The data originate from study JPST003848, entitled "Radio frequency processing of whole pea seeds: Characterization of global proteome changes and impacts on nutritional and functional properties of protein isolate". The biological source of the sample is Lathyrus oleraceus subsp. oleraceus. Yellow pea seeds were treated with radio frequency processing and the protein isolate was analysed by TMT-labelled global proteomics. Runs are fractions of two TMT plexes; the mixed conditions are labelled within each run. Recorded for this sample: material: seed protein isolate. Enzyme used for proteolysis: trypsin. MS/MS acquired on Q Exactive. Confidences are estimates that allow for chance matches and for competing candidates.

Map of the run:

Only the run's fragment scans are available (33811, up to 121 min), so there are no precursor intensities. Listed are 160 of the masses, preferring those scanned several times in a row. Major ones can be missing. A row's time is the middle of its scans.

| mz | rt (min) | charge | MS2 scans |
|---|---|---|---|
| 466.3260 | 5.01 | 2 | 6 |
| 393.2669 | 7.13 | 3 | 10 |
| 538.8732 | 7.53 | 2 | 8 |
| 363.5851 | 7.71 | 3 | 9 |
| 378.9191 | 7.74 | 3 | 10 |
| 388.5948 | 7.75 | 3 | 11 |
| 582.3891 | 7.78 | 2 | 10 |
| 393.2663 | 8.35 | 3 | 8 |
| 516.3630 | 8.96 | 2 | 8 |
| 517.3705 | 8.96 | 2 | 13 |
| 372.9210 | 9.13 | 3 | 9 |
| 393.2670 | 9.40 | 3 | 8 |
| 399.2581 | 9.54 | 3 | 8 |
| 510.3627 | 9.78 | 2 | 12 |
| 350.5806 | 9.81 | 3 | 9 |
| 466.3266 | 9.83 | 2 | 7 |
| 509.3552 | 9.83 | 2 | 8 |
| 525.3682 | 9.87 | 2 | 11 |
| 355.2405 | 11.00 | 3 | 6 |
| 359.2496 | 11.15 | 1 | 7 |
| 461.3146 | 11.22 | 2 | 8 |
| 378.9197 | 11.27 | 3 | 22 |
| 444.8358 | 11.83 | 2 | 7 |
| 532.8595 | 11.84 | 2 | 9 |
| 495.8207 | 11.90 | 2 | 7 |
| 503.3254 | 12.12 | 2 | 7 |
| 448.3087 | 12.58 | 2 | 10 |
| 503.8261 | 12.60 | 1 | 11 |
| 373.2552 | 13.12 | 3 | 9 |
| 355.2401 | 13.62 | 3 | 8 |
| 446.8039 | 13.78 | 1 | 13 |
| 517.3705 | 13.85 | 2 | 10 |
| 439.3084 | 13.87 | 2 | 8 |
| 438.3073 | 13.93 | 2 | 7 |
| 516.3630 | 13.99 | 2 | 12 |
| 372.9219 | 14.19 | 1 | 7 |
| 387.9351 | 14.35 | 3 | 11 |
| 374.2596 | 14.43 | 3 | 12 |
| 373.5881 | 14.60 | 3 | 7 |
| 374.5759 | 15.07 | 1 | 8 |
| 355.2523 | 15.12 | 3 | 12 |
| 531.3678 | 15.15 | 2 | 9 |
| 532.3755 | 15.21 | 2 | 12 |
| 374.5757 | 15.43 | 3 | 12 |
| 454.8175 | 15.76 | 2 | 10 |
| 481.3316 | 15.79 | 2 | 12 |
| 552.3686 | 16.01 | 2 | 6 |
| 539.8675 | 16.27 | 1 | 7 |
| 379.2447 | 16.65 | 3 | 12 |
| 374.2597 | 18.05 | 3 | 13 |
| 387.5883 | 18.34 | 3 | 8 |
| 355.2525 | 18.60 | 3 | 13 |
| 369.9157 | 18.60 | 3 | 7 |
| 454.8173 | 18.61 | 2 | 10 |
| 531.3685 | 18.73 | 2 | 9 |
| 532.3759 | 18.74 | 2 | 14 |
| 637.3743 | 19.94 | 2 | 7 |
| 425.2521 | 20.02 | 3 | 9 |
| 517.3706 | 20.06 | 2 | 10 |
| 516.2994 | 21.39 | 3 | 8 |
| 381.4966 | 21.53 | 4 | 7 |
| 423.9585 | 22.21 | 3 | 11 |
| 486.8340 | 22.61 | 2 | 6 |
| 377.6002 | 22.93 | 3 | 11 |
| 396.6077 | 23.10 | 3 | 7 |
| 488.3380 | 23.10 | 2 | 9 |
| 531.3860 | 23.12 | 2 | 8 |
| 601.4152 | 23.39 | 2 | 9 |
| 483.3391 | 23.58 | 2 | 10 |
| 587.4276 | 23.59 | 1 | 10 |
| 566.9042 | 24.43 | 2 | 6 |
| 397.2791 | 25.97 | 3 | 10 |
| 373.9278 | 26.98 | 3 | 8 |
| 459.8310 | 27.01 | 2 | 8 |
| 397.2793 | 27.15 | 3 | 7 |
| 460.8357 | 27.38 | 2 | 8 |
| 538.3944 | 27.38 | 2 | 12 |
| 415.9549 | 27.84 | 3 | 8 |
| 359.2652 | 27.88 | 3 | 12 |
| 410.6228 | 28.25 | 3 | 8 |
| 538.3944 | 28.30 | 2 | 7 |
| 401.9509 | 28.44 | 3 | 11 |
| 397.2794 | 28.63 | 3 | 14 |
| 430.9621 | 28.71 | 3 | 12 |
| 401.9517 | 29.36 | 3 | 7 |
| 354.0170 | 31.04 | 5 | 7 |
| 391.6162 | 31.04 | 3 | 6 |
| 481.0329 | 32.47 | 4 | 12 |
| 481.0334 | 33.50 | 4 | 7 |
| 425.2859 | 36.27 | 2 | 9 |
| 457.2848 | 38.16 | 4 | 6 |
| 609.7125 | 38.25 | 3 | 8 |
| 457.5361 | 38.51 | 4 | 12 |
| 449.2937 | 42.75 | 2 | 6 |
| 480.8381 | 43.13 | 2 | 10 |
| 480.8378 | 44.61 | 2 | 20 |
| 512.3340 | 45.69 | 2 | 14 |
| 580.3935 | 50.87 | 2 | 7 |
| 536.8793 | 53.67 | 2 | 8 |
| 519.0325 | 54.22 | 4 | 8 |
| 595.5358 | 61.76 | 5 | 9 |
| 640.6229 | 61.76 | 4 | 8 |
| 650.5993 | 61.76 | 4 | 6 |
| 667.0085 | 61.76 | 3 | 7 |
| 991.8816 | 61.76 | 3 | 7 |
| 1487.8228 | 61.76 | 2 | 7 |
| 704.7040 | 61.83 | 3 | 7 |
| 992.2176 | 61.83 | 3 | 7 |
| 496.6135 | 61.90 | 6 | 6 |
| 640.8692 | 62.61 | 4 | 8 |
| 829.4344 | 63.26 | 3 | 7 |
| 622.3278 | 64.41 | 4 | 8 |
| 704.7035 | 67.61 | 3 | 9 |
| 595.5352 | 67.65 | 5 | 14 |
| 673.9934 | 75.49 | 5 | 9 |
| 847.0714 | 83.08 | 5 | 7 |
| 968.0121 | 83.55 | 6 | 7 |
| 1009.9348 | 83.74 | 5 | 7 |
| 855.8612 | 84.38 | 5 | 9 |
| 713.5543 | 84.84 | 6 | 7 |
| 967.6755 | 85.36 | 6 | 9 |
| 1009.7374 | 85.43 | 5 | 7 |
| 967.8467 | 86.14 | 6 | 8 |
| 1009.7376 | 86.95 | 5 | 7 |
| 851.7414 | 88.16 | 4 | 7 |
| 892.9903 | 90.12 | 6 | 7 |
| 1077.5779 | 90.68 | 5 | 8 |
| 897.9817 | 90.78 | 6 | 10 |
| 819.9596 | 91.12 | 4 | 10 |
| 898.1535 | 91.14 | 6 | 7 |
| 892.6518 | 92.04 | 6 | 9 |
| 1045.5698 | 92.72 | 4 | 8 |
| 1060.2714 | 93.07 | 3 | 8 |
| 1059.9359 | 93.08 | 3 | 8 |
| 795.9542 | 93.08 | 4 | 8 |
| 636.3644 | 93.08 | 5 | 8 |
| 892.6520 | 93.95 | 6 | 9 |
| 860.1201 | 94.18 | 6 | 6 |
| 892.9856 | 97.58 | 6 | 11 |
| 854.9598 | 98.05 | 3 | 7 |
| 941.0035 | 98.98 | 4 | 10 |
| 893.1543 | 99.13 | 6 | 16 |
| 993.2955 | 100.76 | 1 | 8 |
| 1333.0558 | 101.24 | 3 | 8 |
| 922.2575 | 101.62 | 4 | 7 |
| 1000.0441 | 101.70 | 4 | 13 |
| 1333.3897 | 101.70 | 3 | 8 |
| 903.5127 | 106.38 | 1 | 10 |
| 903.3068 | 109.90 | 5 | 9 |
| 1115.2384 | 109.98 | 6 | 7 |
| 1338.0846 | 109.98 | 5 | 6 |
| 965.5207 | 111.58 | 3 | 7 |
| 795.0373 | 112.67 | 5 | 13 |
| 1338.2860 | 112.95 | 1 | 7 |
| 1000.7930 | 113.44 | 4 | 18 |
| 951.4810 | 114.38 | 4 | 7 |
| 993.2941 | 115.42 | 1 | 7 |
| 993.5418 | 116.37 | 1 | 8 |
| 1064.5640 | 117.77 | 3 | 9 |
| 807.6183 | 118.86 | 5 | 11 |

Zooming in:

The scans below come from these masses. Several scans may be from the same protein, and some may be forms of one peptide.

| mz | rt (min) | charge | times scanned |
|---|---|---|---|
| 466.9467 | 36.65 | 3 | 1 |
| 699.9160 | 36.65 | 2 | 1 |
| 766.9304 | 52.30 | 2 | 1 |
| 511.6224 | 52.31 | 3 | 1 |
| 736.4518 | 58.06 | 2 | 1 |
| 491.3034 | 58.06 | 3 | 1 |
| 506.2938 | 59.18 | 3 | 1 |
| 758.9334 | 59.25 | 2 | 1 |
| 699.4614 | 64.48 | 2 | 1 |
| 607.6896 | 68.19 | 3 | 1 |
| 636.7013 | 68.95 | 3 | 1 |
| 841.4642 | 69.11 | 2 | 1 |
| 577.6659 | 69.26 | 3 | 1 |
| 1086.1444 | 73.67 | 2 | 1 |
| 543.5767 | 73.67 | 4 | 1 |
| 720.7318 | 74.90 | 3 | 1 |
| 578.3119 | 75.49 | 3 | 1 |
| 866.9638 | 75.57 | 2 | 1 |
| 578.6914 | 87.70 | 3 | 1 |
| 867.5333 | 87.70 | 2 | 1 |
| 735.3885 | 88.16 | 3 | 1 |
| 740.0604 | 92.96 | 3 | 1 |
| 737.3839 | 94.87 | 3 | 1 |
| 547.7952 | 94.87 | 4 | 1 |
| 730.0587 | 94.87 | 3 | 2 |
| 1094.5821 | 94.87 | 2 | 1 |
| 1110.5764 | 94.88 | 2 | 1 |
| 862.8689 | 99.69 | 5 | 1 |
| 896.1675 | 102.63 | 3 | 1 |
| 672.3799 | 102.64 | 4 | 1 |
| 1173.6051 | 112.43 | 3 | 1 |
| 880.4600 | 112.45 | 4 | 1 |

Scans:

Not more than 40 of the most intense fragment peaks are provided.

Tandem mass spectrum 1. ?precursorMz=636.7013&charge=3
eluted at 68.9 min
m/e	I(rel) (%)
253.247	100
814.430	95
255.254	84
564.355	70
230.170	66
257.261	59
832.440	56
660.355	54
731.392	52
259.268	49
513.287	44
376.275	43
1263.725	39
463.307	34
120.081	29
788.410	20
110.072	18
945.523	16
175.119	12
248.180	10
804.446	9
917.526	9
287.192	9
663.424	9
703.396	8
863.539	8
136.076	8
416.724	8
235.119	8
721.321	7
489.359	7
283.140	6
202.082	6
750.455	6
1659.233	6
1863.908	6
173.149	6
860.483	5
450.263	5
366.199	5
Best hit: (tmt)-GPEFATIVNSVTSK(tmt)
Confidence in the match: 0.99
Peak identities:
imm. F	120.081
int. NS	202.082
whole tag	230.170
b1	287.192
y1	376.275
y2	463.307
b3	513.287
y3	564.355
b4	660.355
y4	663.424
a5	703.396
b5	731.392
y5	750.455
a6	804.446
b6-H2O	814.430
b6	832.440
a7	917.526
b7	945.523

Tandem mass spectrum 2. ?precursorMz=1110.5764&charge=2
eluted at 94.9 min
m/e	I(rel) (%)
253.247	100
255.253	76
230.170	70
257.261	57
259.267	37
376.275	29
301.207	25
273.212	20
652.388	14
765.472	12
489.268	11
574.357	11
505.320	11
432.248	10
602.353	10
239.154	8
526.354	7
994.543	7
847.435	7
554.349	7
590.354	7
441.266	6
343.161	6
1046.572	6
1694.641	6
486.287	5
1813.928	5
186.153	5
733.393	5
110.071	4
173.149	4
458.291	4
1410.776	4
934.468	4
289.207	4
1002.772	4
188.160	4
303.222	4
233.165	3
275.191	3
Best hit: (tmt)-AM(ox)GIM(ox)NSFINDIFEK(tmt)
Confidence in the match: 0.90
Peak identities:
whole tag	230.170
a1	273.212
b1	301.207
y1	376.275
b3-CH4SO	441.266
y2	505.320
b4-CH4SO	554.349
y3	652.388
y4	765.472
y6	994.543

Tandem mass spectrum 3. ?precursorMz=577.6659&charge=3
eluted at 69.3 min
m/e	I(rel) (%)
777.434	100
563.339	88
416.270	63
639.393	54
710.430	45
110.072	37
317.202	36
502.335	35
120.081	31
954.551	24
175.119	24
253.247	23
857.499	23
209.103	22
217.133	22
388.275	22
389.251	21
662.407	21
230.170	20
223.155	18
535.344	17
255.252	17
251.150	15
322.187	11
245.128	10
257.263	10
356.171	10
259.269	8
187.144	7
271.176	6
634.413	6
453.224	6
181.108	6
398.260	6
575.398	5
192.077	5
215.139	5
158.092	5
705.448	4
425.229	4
Best hit: (tmt)-SVFVDPFAHITLR
Confidence in the match: 0.99
Peak identities:
imm. H	110.072
imm. F	120.081
y1-NH3	158.092
y1	175.119
int. AH-CO	181.108
int. IT-CO	187.144
int. AH	209.103
int. IT	215.139
int. PF-CO	217.133
int. HI-CO	223.155
whole tag	230.170
int. PF	245.128
int. HI	251.150
y2-NH3	271.176
b1	317.202
int. AHI	322.187
int. FAH	356.171
a2	388.275
y3	389.251
b2-H2O	398.260
b2	416.270
int. PFAH	453.224
y4	502.335
a3	535.344
b3	563.339
a4	634.413
y5	639.393
b4	662.407
y6	710.430
b5	777.434
y7	857.499
y8	954.551

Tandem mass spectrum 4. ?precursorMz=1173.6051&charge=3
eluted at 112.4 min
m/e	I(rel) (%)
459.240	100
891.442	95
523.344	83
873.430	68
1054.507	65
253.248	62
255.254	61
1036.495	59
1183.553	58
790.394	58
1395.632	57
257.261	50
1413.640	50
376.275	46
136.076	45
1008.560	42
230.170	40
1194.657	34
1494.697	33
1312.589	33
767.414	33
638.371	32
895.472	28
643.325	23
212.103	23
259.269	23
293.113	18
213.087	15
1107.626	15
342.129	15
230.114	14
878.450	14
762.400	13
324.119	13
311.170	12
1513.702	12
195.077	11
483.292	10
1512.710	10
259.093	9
Best hit: (tmt)-NDPSFTYEETVQTAISALQSVLQEDFK(tmt)
Confidence in the match: 0.99
Peak identities:
imm. Y	136.076
int. QT-H2O	212.103
int. DP	213.087
int. QT	230.114
whole tag	230.170
int. EE	259.093
int. YE	293.113
y1	376.275
b2	459.240
y2	523.344
y3	638.371
b4	643.325
a5	762.400
y4	767.414
b5	790.394
b6-H2O	873.430
y5-NH3	878.450
b6	891.442
y5	895.472
y6	1008.560
b7-H2O	1036.495
b7	1054.507
y7	1107.626
b8	1183.553
y8	1194.657
b9	1312.589
b10-H2O	1395.632
b10	1413.640
b11-H2O	1494.697
b11	1512.710
b11 13C	1513.702

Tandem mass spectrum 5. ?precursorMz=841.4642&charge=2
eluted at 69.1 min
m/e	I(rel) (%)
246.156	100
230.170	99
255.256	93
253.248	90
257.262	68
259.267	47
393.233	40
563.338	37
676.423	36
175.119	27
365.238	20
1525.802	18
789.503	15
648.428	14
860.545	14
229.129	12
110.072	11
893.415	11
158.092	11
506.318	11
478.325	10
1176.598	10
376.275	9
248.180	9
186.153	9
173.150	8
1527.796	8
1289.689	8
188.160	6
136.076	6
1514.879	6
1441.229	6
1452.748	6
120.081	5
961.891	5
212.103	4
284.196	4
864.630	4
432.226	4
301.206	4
Best hit: (tmt)-YLGLLATGMTADAR
Confidence in the match: 0.99
Peak identities:
imm. Y	136.076
y1-NH3	158.092
y1	175.119
y2-NH3	229.129
whole tag	230.170
y2	246.156
int. LGL	284.196
a1	365.238
b1	393.233
a2	478.325
b2	506.318
b3	563.338
a4	648.428
b4	676.423
b5	789.503
b6	860.545
y9	893.415
y12	1176.598
y13	1289.689

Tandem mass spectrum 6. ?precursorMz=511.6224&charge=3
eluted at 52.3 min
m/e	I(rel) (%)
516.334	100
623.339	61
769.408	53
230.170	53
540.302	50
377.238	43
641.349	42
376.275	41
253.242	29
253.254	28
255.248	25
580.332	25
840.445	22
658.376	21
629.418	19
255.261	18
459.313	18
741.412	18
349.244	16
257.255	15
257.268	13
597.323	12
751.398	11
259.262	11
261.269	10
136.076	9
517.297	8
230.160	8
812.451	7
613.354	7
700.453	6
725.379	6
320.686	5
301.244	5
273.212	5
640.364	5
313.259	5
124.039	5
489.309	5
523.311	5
Best hit: (tmt)-FYTQALGM(ox)K(tmt)
Confidence in the match: 0.99
Peak identities:
imm. Y	136.076
whole tag	230.170
a1	349.244
y1	376.275
b1	377.238
y2-CH4SO	459.313
y3-CH4SO	516.334
y2	523.311
b2	540.302
y3	580.332
a3	613.354
b3-H2O	623.339
y4-CH4SO	629.418
b3	641.349
y5-CH4SO	700.453
a4	741.412
b4-H2O	751.398
b4	769.408
a5	812.451
b5	840.445

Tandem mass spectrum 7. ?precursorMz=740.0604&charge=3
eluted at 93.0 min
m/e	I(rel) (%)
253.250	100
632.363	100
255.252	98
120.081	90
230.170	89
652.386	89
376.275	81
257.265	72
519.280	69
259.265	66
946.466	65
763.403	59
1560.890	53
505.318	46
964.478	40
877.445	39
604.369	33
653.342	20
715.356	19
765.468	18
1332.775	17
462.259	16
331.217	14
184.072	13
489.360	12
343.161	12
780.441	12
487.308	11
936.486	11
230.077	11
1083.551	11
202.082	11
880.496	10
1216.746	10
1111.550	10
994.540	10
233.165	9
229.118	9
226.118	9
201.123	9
Best hit: (tmt)-TMGIMNSFINDIFEK(tmt)
Confidence in the match: 0.99
Peak identities:
imm. F	120.081
int. NS-H2O	184.072
int. DI-CO	201.123
int. NS	202.082
int. DI	229.118
int. ND	230.077
whole tag	230.170
b1	331.217
int. IND	343.161
y1	376.275
b2	462.259
y2-H2O	487.308
y2	505.318
b3	519.280
a4	604.369
b4	632.363
y3	652.386
b5	763.403
y4	765.468
b6	877.445
y5	880.496
a7	936.486
b7-H2O	946.466
b7	964.478
y6	994.540
a8	1083.551
b8	1111.550

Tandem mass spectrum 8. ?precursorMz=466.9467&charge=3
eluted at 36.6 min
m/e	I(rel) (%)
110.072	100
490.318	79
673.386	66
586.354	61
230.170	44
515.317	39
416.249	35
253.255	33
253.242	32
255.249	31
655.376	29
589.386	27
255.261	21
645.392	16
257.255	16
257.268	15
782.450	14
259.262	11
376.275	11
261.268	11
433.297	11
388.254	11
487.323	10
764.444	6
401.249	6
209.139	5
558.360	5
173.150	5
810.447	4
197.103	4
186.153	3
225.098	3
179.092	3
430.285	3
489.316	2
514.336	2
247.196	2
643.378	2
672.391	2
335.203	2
Best hit: (tmt)-WVASHVGGK(tmt)
Confidence in the match: 0.99
Peak identities:
imm. H	110.072
int. SH-CO	197.103
int. SH	225.098
whole tag	230.170
y1	376.275
a1	388.254
b1	416.249
y2	433.297
a2	487.323
y3	490.318
b2	515.317
a3	558.360
b3	586.354
y4	589.386
a4	645.392
b4-H2O	655.376
b4	673.386
a5	782.450
b5	810.447

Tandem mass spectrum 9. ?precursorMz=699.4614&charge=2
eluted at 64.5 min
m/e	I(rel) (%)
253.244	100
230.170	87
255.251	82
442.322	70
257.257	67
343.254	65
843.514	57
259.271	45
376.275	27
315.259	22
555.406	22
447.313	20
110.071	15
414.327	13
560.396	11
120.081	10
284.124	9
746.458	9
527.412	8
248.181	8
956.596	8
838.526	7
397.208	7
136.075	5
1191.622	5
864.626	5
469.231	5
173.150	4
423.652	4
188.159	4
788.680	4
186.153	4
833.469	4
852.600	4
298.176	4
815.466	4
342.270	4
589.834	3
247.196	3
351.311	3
Best hit: (tmt)-LVLPGELAK(tmt)
Confidence in the match: 0.99
Peak identities:
whole tag	230.170
int. PGE	284.124
a1	315.259
b1	343.254
y1	376.275
int. LPGE	397.208
a2	414.327
b2	442.322
y2	447.313
a3	527.412
b3	555.406
y3	560.396
y5	746.458
b6	838.526
y6	843.514
y7	956.596

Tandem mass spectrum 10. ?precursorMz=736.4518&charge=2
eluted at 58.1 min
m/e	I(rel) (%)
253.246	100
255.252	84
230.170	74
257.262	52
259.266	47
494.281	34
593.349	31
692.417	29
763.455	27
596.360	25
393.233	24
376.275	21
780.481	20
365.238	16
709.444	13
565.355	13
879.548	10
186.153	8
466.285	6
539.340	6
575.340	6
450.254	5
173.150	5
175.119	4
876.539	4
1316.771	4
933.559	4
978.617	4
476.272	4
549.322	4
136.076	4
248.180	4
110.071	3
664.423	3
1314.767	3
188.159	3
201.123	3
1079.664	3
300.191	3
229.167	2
Best hit: (tmt)-YTVVALGYK(tmt)
Confidence in the match: 0.99
Peak identities:
imm. Y	136.076
int. TV	201.123
whole tag	230.170
int. TVV	300.191
a1	365.238
y1	376.275
b1	393.233
a2	466.285
b2-H2O	476.272
b2	494.281
y2	539.340
a3	565.355
b3-H2O	575.340
b3	593.349
y3	596.360
a4	664.423
b4	692.417
y4	709.444
b5	763.455
y5	780.481
b6	876.539
y6	879.548
b7	933.559
y7	978.617
y8	1079.664

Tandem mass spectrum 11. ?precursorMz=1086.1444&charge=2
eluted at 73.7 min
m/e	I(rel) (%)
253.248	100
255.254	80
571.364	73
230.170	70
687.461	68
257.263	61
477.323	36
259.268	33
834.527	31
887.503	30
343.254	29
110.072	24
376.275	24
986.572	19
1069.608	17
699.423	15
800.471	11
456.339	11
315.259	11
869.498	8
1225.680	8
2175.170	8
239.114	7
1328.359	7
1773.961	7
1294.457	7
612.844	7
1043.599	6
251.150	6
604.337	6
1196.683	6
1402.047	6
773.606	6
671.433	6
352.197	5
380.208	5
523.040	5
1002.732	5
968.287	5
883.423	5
Best hit: (tmt)-LLDQTSVTHLFPITK(tmt)
Confidence in the match: 0.99
Peak identities:
imm. H	110.072
whole tag	230.170
int. TH	239.114
int. HL	251.150
a1	315.259
b1	343.254
int. THL	352.197
y1	376.275
b2	456.339
y2	477.323
b3	571.364
b9++	612.844
a4	671.433
y4	687.461
b4	699.423
b5	800.471
y5	834.527
b6-H2O	869.498
b6	887.503
b7	986.572
b8-H2O	1069.608

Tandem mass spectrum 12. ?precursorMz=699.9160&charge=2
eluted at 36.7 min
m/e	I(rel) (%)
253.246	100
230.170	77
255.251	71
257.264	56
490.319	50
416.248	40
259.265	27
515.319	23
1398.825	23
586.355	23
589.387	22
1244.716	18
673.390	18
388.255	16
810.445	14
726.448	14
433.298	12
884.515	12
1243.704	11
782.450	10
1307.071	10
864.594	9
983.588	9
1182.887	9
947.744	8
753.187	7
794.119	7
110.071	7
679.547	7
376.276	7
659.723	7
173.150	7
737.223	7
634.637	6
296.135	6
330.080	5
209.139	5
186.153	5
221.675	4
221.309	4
The same neutral mass as scan 8, at another charge and at about the same time. The peaks in common include scan 8's b2, b3, b4, b5, y1, y2, y3 and y4.
Best hit: (tmt)-WVASHVGGK(tmt)
Confidence in the match: 0.99
Peak identities:
imm. H	110.071
whole tag	230.170
int. ASH	296.135
y1	376.276
a1	388.255
b1	416.248
y2	433.298
y3	490.319
b2	515.319
b3	586.355
y4	589.387
b4	673.390
y5	726.448
a5	782.450
b5	810.445
y7	884.515
y8	983.588
p	1398.825

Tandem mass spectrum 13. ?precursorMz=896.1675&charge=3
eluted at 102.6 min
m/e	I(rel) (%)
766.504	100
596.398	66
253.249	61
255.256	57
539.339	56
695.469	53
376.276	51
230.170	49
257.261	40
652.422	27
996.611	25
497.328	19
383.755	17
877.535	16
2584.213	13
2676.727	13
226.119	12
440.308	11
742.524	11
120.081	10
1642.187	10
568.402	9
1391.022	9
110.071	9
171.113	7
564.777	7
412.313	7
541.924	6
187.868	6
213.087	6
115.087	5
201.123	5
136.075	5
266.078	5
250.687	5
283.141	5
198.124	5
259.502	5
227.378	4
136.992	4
Best hit: (tmt)-PLGVVAMVLGIDDENGPQLYK(tmt)
Confidence in the match: 0.99
Peak identities:
imm. Y	136.075
int. LG	171.113
int. PQ-CO	198.124
int. PQ	226.119
whole tag	230.170
int. GPQ	283.141
y1	376.276
a2	412.313
b2	440.308
b3	497.328
y2	539.339
a4	568.402
b4	596.398
y3	652.422
b5	695.469
b6	766.504
y5	877.535
b8	996.611

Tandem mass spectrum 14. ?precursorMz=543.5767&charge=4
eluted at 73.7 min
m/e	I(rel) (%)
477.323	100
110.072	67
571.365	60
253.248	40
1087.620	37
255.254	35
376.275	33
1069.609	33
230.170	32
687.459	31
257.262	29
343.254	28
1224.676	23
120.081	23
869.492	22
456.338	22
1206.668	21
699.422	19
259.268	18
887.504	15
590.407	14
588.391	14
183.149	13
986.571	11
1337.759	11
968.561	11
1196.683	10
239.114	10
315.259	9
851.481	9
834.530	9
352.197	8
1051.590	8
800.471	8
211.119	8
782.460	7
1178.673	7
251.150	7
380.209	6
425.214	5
Same neutral mass as scan 11, in a different charge state and at about the same time. Recurring here: that scan's b4, b5, b6, b7, y1, y2, y4 and y5.
Best hit: (tmt)-LLDQTSVTHLFPITK(tmt)
Confidence in the match: 0.99
Peak identities:
imm. H	110.072
imm. F	120.081
int. TH-CO	211.119
whole tag	230.170
int. TH	239.114
int. HL	251.150
a1	315.259
b1	343.254
int. THL	352.197
y1	376.275
int. SVTH	425.214
b2	456.338
y2	477.323
b3	571.365
y3	590.407
y4	687.459
b4	699.422
b5-H2O	782.460
b5	800.471
y5	834.530
b6-H2O	869.492
b6	887.504
b7-H2O	968.561
b7	986.571
b8-H2O	1069.609
b8	1087.620
a9	1196.683
b9-H2O	1206.668
b9	1224.676
b10	1337.759

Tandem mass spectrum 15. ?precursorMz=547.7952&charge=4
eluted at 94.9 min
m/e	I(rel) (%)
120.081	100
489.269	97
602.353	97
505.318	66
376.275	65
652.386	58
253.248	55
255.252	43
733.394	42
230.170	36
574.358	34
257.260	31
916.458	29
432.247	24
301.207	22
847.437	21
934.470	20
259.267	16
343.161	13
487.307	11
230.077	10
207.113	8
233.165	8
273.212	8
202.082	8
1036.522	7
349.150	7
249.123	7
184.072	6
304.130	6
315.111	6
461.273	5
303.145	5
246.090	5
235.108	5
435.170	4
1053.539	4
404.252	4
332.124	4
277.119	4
Relative to scan 2, the neutral mass is about 31.99 Da lighter. The peaks in common include scan 2's b1, y1, y2 and y3.
Best hit: (tmt)-AMGIMNSFINDIFEK(tmt)
Confidence in the match: 0.99
Peak identities:
imm. F	120.081
int. NS-H2O	184.072
int. NS	202.082
int. SF-CO	207.113
int. ND	230.077
whole tag	230.170
int. SF	235.108
int. MN	246.090
int. FE-CO	249.123
a1	273.212
int. FE	277.119
b1	301.207
int. IND	343.161
int. NSF	349.150
y1	376.275
a2	404.252
b2	432.247
a3	461.273
y2-H2O	487.307
b3	489.269
y2	505.318
a4	574.358
b4	602.353
y3	652.386
b5	733.394
b6	847.437
b7-H2O	916.458
b7	934.470

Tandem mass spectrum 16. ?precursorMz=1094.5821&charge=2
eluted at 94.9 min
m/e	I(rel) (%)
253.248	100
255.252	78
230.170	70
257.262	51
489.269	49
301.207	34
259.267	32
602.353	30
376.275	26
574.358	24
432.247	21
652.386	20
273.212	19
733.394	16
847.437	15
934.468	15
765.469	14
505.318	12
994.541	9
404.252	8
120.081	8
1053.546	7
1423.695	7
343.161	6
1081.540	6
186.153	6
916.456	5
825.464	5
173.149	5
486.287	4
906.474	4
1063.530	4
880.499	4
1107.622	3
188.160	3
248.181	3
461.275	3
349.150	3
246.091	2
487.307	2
Same neutral mass as scan 15, at another charge and at about the same time. The peaks in common include that scan's b3, b4, b5, b6, b7, y1, y2 and y3.
Best hit: (tmt)-AMGIMNSFINDIFEK(tmt)
Confidence in the match: 0.99
Peak identities:
imm. F	120.081
whole tag	230.170
int. MN	246.091
a1	273.212
b1	301.207
int. IND	343.161
int. NSF	349.150
y1	376.275
a2	404.252
b2	432.247
a3	461.275
y2-H2O	487.307
b3	489.269
y2	505.318
a4	574.358
b4	602.353
y3	652.386
b5	733.394
y4	765.469
b6	847.437
y5	880.499
a7	906.474
b7-H2O	916.456
b7	934.468
y6	994.541
a8	1053.546
b8-H2O	1063.530
b8	1081.540
y7	1107.622
b11	1423.695

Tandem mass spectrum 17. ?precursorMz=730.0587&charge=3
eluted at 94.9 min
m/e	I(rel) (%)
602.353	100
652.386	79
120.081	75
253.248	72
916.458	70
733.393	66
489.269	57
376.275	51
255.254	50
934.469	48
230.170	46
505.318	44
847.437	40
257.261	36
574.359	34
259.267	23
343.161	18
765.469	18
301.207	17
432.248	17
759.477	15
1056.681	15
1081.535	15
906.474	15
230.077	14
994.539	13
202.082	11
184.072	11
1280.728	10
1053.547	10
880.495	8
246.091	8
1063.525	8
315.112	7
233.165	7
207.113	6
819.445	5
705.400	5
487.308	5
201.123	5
The same neutral mass as scan 15, in a different charge state and at about the same time. Shared peaks include that scan's b3, b4, b5, b6, b7, y1, y2 and y3.
Best hit: (tmt)-AMGIMNSFINDIFEK(tmt)
Confidence in the match: 0.99
Peak identities:
imm. F	120.081
int. NS-H2O	184.072
int. NS	202.082
int. ND	230.077
whole tag	230.170
int. MN	246.091
b1	301.207
int. IND	343.161
y1	376.275
b2	432.248
y2-H2O	487.308
b3	489.269
y2	505.318
a4	574.359
b4	602.353
y3	652.386
a5	705.400
b5	733.393
y4	765.469
a6	819.445
b6	847.437
y5	880.495
a7	906.474
b7-H2O	916.458
b7	934.469
y6	994.539
a8	1053.547
b8-H2O	1063.525
b8	1081.535

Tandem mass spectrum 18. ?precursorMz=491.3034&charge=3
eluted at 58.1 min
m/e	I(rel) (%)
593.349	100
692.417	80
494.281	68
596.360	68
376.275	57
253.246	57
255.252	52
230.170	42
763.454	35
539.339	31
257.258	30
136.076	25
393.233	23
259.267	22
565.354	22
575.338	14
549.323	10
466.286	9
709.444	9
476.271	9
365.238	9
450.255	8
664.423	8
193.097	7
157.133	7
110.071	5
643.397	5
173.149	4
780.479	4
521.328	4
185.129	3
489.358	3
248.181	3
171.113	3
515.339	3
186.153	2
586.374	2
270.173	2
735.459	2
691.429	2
Same neutral mass as scan 10, in a different charge state and at about the same time. Shared peaks include scan 10's b3, b4, b5, y1, y2, y3, y4 and y5.
Best hit: (tmt)-YTVVALGYK(tmt)
Confidence in the match: 0.99
Peak identities:
imm. Y	136.076
int. AL-CO	157.133
int. VA	171.113
int. AL	185.129
whole tag	230.170
y2++	270.173
a1	365.238
y1	376.275
b1	393.233
a2	466.286
b2-H2O	476.271
b2	494.281
y2-H2O	521.328
y2	539.339
a3	565.354
b3-H2O	575.338
b3	593.349
y3	596.360
a4	664.423
y4-H2O	691.429
b4	692.417
y4	709.444
a5	735.459
b5	763.454
y5	780.479

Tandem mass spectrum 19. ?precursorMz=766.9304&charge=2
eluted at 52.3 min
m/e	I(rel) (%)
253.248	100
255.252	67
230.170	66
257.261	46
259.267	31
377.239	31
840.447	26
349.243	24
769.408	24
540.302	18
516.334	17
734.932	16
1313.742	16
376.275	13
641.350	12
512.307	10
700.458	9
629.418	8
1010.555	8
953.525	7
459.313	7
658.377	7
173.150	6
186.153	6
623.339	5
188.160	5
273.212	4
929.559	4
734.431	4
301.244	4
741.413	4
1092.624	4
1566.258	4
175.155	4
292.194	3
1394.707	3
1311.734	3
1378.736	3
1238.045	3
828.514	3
The same neutral mass as scan 6, at another charge and at about the same time. The peaks in common include that scan's b1, b2, b3, b4, b5 and y1.
Best hit: (tmt)-FYTQALGM(ox)K(tmt)
Confidence in the match: 0.99
Peak identities:
whole tag	230.170
a1	349.243
y1	376.275
b1	377.239
y2-CH4SO	459.313
a2	512.307
y3-CH4SO	516.334
b2	540.302
b3-H2O	623.339
y4-CH4SO	629.418
b3	641.350
y5-CH4SO	700.458
p-CH4SO++	734.932
a4	741.413
b4	769.408
y6-CH4SO	828.514
b5	840.447
y7-CH4SO	929.559
b6	953.525
b7	1010.555
y8-CH4SO	1092.624

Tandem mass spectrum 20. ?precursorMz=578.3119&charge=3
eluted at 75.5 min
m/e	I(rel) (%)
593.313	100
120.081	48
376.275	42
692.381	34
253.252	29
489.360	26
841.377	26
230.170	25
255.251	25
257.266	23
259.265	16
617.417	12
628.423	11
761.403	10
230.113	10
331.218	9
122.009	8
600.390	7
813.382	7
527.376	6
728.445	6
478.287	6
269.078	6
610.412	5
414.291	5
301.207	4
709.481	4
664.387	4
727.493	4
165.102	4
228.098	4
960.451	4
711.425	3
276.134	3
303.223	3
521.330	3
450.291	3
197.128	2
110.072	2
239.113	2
Best hit: [+229.1629]-TFDVC[+45.9877]FQQLK[+229.1629]
Confidence in the match: 0.90
Peak identities:
imm. F	120.081
whole tag	230.170
int. FQ	276.134
a1	303.223
b1	331.218
y1	376.275
a2	450.291
b2	478.287
y2	489.360
b3	593.313
y3-NH3	600.390
y3	617.417
a4	664.387
b4	692.381
y4-NH3	728.445
a5	813.382
b5	841.377

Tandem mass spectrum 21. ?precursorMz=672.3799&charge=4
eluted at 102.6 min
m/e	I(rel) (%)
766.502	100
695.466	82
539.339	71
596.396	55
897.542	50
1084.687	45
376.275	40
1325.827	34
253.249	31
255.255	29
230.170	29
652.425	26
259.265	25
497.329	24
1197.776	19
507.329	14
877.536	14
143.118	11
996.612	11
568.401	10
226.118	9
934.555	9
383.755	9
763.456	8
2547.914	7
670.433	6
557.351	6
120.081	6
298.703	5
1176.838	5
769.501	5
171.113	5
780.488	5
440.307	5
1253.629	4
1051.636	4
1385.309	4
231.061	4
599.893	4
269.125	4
Same neutral mass as scan 13, at another charge and at about the same time. Recurring here: that scan's b4, b5, b6, b8, y1, y2, y3 and y5.
Best hit: (tmt)-PLGVVAMVLGIDDENGPQLYK(tmt)
Confidence in the match: 0.99
Peak identities:
int. LG-CO	143.118
int. LG	171.113
int. PQ	226.118
whole tag	230.170
int. DD	231.061
int. NGP	269.125
y1	376.275
b2	440.307
b3	497.329
y2	539.339
a4	568.401
b4	596.396
y3	652.425
b5	695.466
y4-NH3	763.456
b6	766.502
y4	780.488
y5	877.536
b7	897.542
y6	934.555
b8	996.612

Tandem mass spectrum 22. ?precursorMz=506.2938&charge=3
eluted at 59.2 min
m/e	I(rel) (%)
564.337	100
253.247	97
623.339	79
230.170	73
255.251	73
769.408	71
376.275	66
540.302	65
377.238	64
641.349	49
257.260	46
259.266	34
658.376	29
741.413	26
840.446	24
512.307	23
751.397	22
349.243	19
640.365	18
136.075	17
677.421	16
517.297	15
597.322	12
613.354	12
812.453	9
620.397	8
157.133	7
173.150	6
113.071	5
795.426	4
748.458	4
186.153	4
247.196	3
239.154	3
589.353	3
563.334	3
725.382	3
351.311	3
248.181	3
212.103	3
Relative to scan 6, this peptide measures about 15.99 Da lighter. Recurring here: that scan's b1, b2, b3, b4, b5 and y1. Shifted by that mass: scan 6's y3 to 564.337.
Best hit: (tmt)-FYTQALGMK(tmt)
Confidence in the match: 0.99
Peak identities:
imm. Y	136.075
whole tag	230.170
a1	349.243
y1	376.275
b1	377.238
a2	512.307
b2	540.302
y3	564.337
a3	613.354
b3-H2O	623.339
b3	641.349
y4	677.421
a4	741.413
y5	748.458
b4-H2O	751.397
b4	769.408
a5	812.453
b5	840.446

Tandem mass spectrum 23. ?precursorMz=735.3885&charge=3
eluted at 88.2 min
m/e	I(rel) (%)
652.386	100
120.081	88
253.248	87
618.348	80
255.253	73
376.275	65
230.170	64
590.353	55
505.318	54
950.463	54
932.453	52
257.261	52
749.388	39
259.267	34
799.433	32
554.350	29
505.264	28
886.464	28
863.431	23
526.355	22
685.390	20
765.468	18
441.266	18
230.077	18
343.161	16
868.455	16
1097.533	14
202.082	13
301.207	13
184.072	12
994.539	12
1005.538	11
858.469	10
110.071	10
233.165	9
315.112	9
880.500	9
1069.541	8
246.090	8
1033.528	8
Compared with scan 2, this peptide measures about 15.99 Da lighter. The peaks in common include that scan's b1, y1, y2, y3, y4 and y6.
Best hit: (tmt)-AM(ox)GIMNSFINDIFEK(tmt)
Confidence in the match: 0.99
Peak identities:
imm. F	120.081
int. NS-H2O	184.072
int. NS	202.082
int. ND	230.077
whole tag	230.170
int. MN	246.090
b1	301.207
int. IND	343.161
y1	376.275
b3-CH4SO	441.266
b3	505.264
y2	505.318
b4-CH4SO	554.350
a4	590.353
b4	618.348
y3	652.386
b5-CH4SO	685.390
b5	749.388
y4	765.468
b6-CH4SO	799.433
b6	863.431
y5	880.500
b7-CH4SO	886.464
b7-H2O	932.453
b7	950.463
y6	994.539
b8-CH4SO	1033.528
a8	1069.541
b8	1097.533

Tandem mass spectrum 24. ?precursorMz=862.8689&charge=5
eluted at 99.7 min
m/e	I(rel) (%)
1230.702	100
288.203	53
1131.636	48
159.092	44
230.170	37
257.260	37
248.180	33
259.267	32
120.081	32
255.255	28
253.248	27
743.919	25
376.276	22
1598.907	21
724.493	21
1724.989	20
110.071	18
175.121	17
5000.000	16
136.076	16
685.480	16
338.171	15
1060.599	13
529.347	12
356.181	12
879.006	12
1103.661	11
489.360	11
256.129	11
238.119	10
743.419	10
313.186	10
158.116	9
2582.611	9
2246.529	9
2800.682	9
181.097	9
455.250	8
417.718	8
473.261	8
Best hit: none found

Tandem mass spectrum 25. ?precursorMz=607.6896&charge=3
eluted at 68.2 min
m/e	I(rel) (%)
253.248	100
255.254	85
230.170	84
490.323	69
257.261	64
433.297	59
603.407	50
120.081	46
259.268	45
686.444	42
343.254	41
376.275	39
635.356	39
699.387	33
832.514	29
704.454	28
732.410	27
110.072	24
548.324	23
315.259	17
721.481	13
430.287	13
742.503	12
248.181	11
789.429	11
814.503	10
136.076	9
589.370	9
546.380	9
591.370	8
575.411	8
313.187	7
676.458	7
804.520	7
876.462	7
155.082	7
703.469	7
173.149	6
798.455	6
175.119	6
Best hit: (tmt)-LFLTQLSGPSDGK(tmt)
Confidence in the match: 0.99
Peak identities:
imm. F	120.081
int. GP	155.082
whole tag	230.170
a1	315.259
b1	343.254
y1	376.275
y2	433.297
b2	490.323
y3	548.324
a3	575.411
b3	603.407
y4	635.356
a4	676.458
b4-H2O	686.444
b4	704.454
y5	732.410
y6	789.429
a5	804.520
b5-H2O	814.503
b5	832.514
y7	876.462

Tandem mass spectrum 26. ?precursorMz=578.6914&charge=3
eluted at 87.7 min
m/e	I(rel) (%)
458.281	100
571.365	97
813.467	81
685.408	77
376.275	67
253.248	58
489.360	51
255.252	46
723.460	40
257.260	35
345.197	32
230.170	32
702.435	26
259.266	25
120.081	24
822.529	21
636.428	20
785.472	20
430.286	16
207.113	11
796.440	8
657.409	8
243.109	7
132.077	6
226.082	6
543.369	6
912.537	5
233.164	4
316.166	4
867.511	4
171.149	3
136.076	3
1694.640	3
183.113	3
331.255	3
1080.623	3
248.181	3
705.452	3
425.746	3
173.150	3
Best hit: (tmt)-N(deam)LLNQVVSFIK(tmt)
Confidence in the match: 0.99
Peak identities:
imm. F	120.081
whole tag	230.170
int. NQ	243.109
b1	345.197
y1	376.275
a2	430.286
b2	458.281
y2	489.360
a3	543.369
b3	571.365
y3	636.428
a4	657.409
b4	685.408
y4-H2O	705.452
y4	723.460
a5	785.472
b5-NH3	796.440
b5	813.467
y5	822.529
b6	912.537
b8-H2O	1080.623

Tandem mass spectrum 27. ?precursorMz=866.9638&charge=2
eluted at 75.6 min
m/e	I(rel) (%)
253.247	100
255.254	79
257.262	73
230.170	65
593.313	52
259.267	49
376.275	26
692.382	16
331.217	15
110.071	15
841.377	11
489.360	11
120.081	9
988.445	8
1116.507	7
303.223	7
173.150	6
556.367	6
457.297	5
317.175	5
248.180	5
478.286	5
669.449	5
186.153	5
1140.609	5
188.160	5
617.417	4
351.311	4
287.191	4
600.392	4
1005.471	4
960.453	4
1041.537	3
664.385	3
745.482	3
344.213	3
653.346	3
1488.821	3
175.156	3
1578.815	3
Same neutral mass as scan 20, at another charge and at about the same time. Recurring here: that scan's b1, b2, b3, b4, b5, y1, y2 and y3.
Best hit: [+229.1629]-TFDVC[+45.9877]FQQLK[+229.1629]
Confidence in the match: 0.90
Peak identities:
imm. F	120.081
whole tag	230.170
a1	303.223
b1	331.217
y1	376.275
b2	478.286
y2	489.360
b3	593.313
y3-NH3	600.392
y3	617.417
a4	664.385
b4	692.382
y4	745.482
b5	841.377
a6	960.453
b6	988.445
y6	1041.537
b7	1116.507
y7	1140.609

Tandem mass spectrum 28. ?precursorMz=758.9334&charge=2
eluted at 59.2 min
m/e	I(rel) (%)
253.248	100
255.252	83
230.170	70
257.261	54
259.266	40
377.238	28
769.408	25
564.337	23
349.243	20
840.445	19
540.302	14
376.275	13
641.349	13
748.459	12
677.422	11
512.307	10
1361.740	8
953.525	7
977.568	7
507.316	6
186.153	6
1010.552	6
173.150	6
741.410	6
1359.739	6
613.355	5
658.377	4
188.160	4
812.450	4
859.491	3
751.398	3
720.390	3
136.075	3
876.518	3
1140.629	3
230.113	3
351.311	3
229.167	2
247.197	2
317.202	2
Same neutral mass as scan 22, at another charge and at about the same time. The peaks in common include that scan's b2, b3, b4, b5, y1, y3, y4 and y5.
Best hit: (tmt)-FYTQALGMK(tmt)
Confidence in the match: 0.99
Peak identities:
imm. Y	136.075
whole tag	230.170
a1	349.243
y1	376.275
b1	377.238
y2	507.316
a2	512.307
b2	540.302
y3	564.337
a3	613.355
b3	641.349
y4	677.422
a4	741.410
y5	748.459
b4-H2O	751.398
b4	769.408
a5	812.450
b5	840.445
y6-NH3	859.491
y6	876.518
b6	953.525
y7	977.568
b7	1010.552
y8	1140.629

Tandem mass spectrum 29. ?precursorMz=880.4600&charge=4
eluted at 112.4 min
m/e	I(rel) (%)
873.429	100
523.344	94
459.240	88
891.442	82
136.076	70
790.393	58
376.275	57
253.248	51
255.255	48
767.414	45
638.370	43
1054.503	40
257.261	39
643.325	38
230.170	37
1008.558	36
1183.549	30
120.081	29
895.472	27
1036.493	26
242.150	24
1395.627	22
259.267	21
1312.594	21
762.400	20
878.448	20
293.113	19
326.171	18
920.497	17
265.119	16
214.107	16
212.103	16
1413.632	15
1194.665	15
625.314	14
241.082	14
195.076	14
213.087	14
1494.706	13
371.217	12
The same neutral mass as scan 4, in a different charge state and at about the same time. Shared peaks include scan 4's b10, y1, y2, y3, y4, y5, y6 and y8.
Best hit: (tmt)-NDPSFTYEETVQTAISALQSVLQEDFK(tmt)
Confidence in the match: 0.99
Peak identities:
imm. F	120.081
imm. Y	136.076
int. DP	213.087
whole tag	230.170
int. LQ	242.150
int. TY	265.119
int. YE	293.113
y1	376.275
b2	459.240
y2	523.344
b4-H2O	625.314
y3	638.370
b4	643.325
a5	762.400
y4	767.414
b5	790.393
b6-H2O	873.429
y5-NH3	878.448
b6	891.442
y5	895.472
y6	1008.558
b7-H2O	1036.493
b7	1054.503
b8	1183.549
y8	1194.665
b9	1312.594
b10-H2O	1395.627
b10	1413.632
b11-H2O	1494.706

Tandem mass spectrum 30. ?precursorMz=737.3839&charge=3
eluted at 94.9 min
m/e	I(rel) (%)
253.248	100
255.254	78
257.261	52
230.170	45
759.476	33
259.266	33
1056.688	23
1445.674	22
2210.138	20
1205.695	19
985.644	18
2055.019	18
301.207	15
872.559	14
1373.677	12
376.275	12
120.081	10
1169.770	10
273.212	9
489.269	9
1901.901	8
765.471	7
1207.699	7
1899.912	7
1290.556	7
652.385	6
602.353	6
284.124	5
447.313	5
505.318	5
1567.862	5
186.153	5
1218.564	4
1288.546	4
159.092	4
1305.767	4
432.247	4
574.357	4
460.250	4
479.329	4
Relative to scan 17, the neutral mass is about 21.98 Da heavier. Recurring here: that scan's b1, b2, b3, b4, y1, y2, y3 and y4.
Best hit: (tmt)-AMGIMNSFINDIFEK(tmt) + a sodium ion in place of a proton (+21.982 Da) (site open)
Confidence in the match: 0.90
Peak identities:
imm. F	120.081
whole tag	230.170
a1	273.212
b1	301.207
y1	376.275
b2	432.247
b3	489.269
y2	505.318
a4	574.357
b4	602.353
y3	652.385
y4	765.471
b11	1445.674
p	2210.138

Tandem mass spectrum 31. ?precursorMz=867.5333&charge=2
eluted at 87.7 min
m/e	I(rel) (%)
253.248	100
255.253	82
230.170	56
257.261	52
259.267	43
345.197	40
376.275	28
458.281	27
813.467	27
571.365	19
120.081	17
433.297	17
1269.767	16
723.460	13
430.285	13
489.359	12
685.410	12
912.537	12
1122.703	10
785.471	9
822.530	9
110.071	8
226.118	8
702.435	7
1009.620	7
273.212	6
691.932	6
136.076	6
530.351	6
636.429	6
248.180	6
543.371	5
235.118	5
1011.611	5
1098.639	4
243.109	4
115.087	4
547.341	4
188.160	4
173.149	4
Same neutral mass as scan 26, in a different charge state and at about the same time. Recurring here: scan 26's b4, b5, b6, y1, y2, y3, y4 and y5.
Best hit: (tmt)-N(deam)LLNQVVSFIK(tmt)
Confidence in the match: 0.99
Peak identities:
imm. F	120.081
whole tag	230.170
b1	345.197
y1	376.275
a2	430.285
b2	458.281
y2	489.359
a3	543.371
b3	571.365
y3	636.429
b4	685.410
y4	723.460
a5	785.471
b5	813.467
y5	822.530
b6	912.537
b7	1011.611
b8	1098.639

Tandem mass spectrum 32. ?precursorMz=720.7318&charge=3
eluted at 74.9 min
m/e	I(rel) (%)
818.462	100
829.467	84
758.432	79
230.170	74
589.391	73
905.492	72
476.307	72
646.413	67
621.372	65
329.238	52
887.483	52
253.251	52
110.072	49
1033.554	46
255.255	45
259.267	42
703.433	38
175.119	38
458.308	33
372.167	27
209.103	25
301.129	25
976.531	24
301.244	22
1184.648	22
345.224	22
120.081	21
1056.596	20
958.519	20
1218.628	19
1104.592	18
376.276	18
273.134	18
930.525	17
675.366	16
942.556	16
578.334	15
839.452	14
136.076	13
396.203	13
Best hit: (tmt)-VFLGGDSAGANIAHYLGIR
Confidence in the match: 0.99
Peak identities:
imm. H	110.072
imm. F	120.081
imm. Y	136.076
y1	175.119
int. AH	209.103
whole tag	230.170
int. HY-CO	273.134
int. HY	301.129
a1	301.244
b1	329.238
y3	345.224
int. AHY	372.167
y4	458.308
b2	476.307
b3	589.391
y5	621.372
b4	646.413
b5	703.433
y6	758.432
b6	818.462
y7	829.467
b7-H2O	887.483
b7	905.492
y8	942.556
b8-H2O	958.519
b8	976.531
b9	1033.554
y9	1056.596
b10	1104.592
y11	1184.648
b11	1218.628

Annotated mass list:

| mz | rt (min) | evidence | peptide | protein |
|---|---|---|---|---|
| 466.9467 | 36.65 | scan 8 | (tmt)-WVASHVGGK(tmt) | Alpha/beta hydrolase fold-3 domain-containing protein (A0A9D4ZYL0) |
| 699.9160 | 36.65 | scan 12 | (tmt)-WVASHVGGK(tmt) | Alpha/beta hydrolase fold-3 domain-containing protein (A0A9D4ZYL0) |
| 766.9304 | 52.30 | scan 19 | (tmt)-FYTQALGM(ox)K(tmt) | lactoylglutathione lyase (A0A9D5AMM0) |
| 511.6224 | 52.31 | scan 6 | (tmt)-FYTQALGM(ox)K(tmt) | lactoylglutathione lyase (A0A9D5AMM0) |
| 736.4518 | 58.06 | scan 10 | (tmt)-YTVVALGYK(tmt) | lactoylglutathione lyase (A0A9D5AMM0) |
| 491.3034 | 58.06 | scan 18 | (tmt)-YTVVALGYK(tmt) | lactoylglutathione lyase (A0A9D5AMM0) |
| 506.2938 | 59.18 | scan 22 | (tmt)-FYTQALGMK(tmt) | lactoylglutathione lyase (A0A9D5AMM0) |
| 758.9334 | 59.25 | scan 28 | (tmt)-FYTQALGMK(tmt) | lactoylglutathione lyase (A0A9D5AMM0) |
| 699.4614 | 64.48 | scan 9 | (tmt)-LVLPGELAK(tmt) | Histone H2B (A0A9D4WP72) |
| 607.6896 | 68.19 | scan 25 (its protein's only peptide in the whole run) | (tmt)-LFLTQLSGPSDGK(tmt) | Calcium-dependent phosphotriesterase superfamily protein (A0A9D4WA56) (rests on one peptide) |
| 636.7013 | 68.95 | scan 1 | (tmt)-GPEFATIVNSVTSK(tmt) | Triosephosphate isomerase, chloroplastic (A0A9D5B0R7) |
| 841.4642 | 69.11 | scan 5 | (tmt)-YLGLLATGMTADAR | Proteasome subunit alpha type (A0A9D5BKT1) |
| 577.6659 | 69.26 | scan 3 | (tmt)-SVFVDPFAHITLR | lactoylglutathione lyase (A0A9D5AMM0) |
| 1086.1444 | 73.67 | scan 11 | (tmt)-LLDQTSVTHLFPITK(tmt) | Proteasome subunit alpha type (A0A9D5BKT1) |
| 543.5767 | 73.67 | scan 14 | (tmt)-LLDQTSVTHLFPITK(tmt) | Proteasome subunit alpha type (A0A9D5BKT1) |
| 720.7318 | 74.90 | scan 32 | (tmt)-VFLGGDSAGANIAHYLGIR | Alpha/beta hydrolase fold-3 domain-containing protein (A0A9D4ZYL0) |
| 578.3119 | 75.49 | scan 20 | [+229.1629]-TFDVC[+45.9877]FQQLK[+229.1629] | Triosephosphate isomerase, chloroplastic (A0A9D5B0R7) |
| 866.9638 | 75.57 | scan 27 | [+229.1629]-TFDVC[+45.9877]FQQLK[+229.1629] | Triosephosphate isomerase, chloroplastic (A0A9D5B0R7) |
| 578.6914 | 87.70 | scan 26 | (tmt)-N(deam)LLNQVVSFIK(tmt) | Alpha/beta hydrolase fold-3 domain-containing protein (A0A9D4ZYL0) |
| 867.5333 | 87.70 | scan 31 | (tmt)-N(deam)LLNQVVSFIK(tmt) | Alpha/beta hydrolase fold-3 domain-containing protein (A0A9D4ZYL0) |
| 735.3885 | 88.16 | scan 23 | (tmt)-AM(ox)GIMNSFINDIFEK(tmt) | Histone H2B (A0A9D4WP72) |
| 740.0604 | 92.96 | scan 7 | (tmt)-TMGIMNSFINDIFEK(tmt) | a variant or close relative of Histone H2B (A0A9D4WP72) |
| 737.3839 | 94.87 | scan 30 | (tmt)-AMGIMNSFINDIFEK(tmt) with a sodium ion in place of a proton (+21.982 Da) (unlocalised) | Histone H2B (A0A9D4WP72) |
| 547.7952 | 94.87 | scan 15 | (tmt)-AMGIMNSFINDIFEK(tmt) | Histone H2B (A0A9D4WP72) |
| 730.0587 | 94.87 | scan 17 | (tmt)-AMGIMNSFINDIFEK(tmt) | Histone H2B (A0A9D4WP72) |
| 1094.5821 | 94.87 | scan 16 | (tmt)-AMGIMNSFINDIFEK(tmt) | Histone H2B (A0A9D4WP72) |
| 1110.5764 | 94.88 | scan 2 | (tmt)-AM(ox)GIM(ox)NSFINDIFEK(tmt) | Histone H2B (A0A9D4WP72) |
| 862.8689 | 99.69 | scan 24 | unknown | - |
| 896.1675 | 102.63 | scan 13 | (tmt)-PLGVVAMVLGIDDENGPQLYK(tmt) | Proteasome subunit alpha type (A0A9D5BKT1) |
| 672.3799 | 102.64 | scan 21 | (tmt)-PLGVVAMVLGIDDENGPQLYK(tmt) | Proteasome subunit alpha type (A0A9D5BKT1) |
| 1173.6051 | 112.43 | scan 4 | (tmt)-NDPSFTYEETVQTAISALQSVLQEDFK(tmt) | Proteasome subunit alpha type (A0A9D5BKT1) |
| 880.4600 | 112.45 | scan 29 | (tmt)-NDPSFTYEETVQTAISALQSVLQEDFK(tmt) | Proteasome subunit alpha type (A0A9D5BKT1) |

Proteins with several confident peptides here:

- Scans 1, 20 and 27: 2 peptides of Triosephosphate isomerase, chloroplastic (KIW84_031555, A0A9D5B0R7). These scans cover residues 195-204 and 294-307 of its 311 residues.
- Scans 2, 7, 9, 15, 16, 17, 23 and 30: 3 peptides of Histone H2B (KIW84_052169, A0A9D4WP72) or of its close relatives.
- Scans 3, 6, 10, 18, 19, 22 and 28: 3 peptides of lactoylglutathione lyase (KIW84_040171, A0A9D5AMM0). These scans cover residues 33-41, 141-153 and 183-191 of its 282 residues.
- Scans 4, 5, 11, 13, 14, 21 and 29: 4 peptides of Proteasome subunit alpha type (KIW84_013565, A0A9D5BKT1). These scans cover residues 60-88, 133-153 and 185-211 of its 246 residues.
- Scans 8, 12, 26, 31 and 32: 3 peptides of Alpha/beta hydrolase fold-3 domain-containing protein (KIW84_073174, A0A9D4ZYL0). These scans cover residues 181-189, 204-222 and 351-361 of its 363 residues.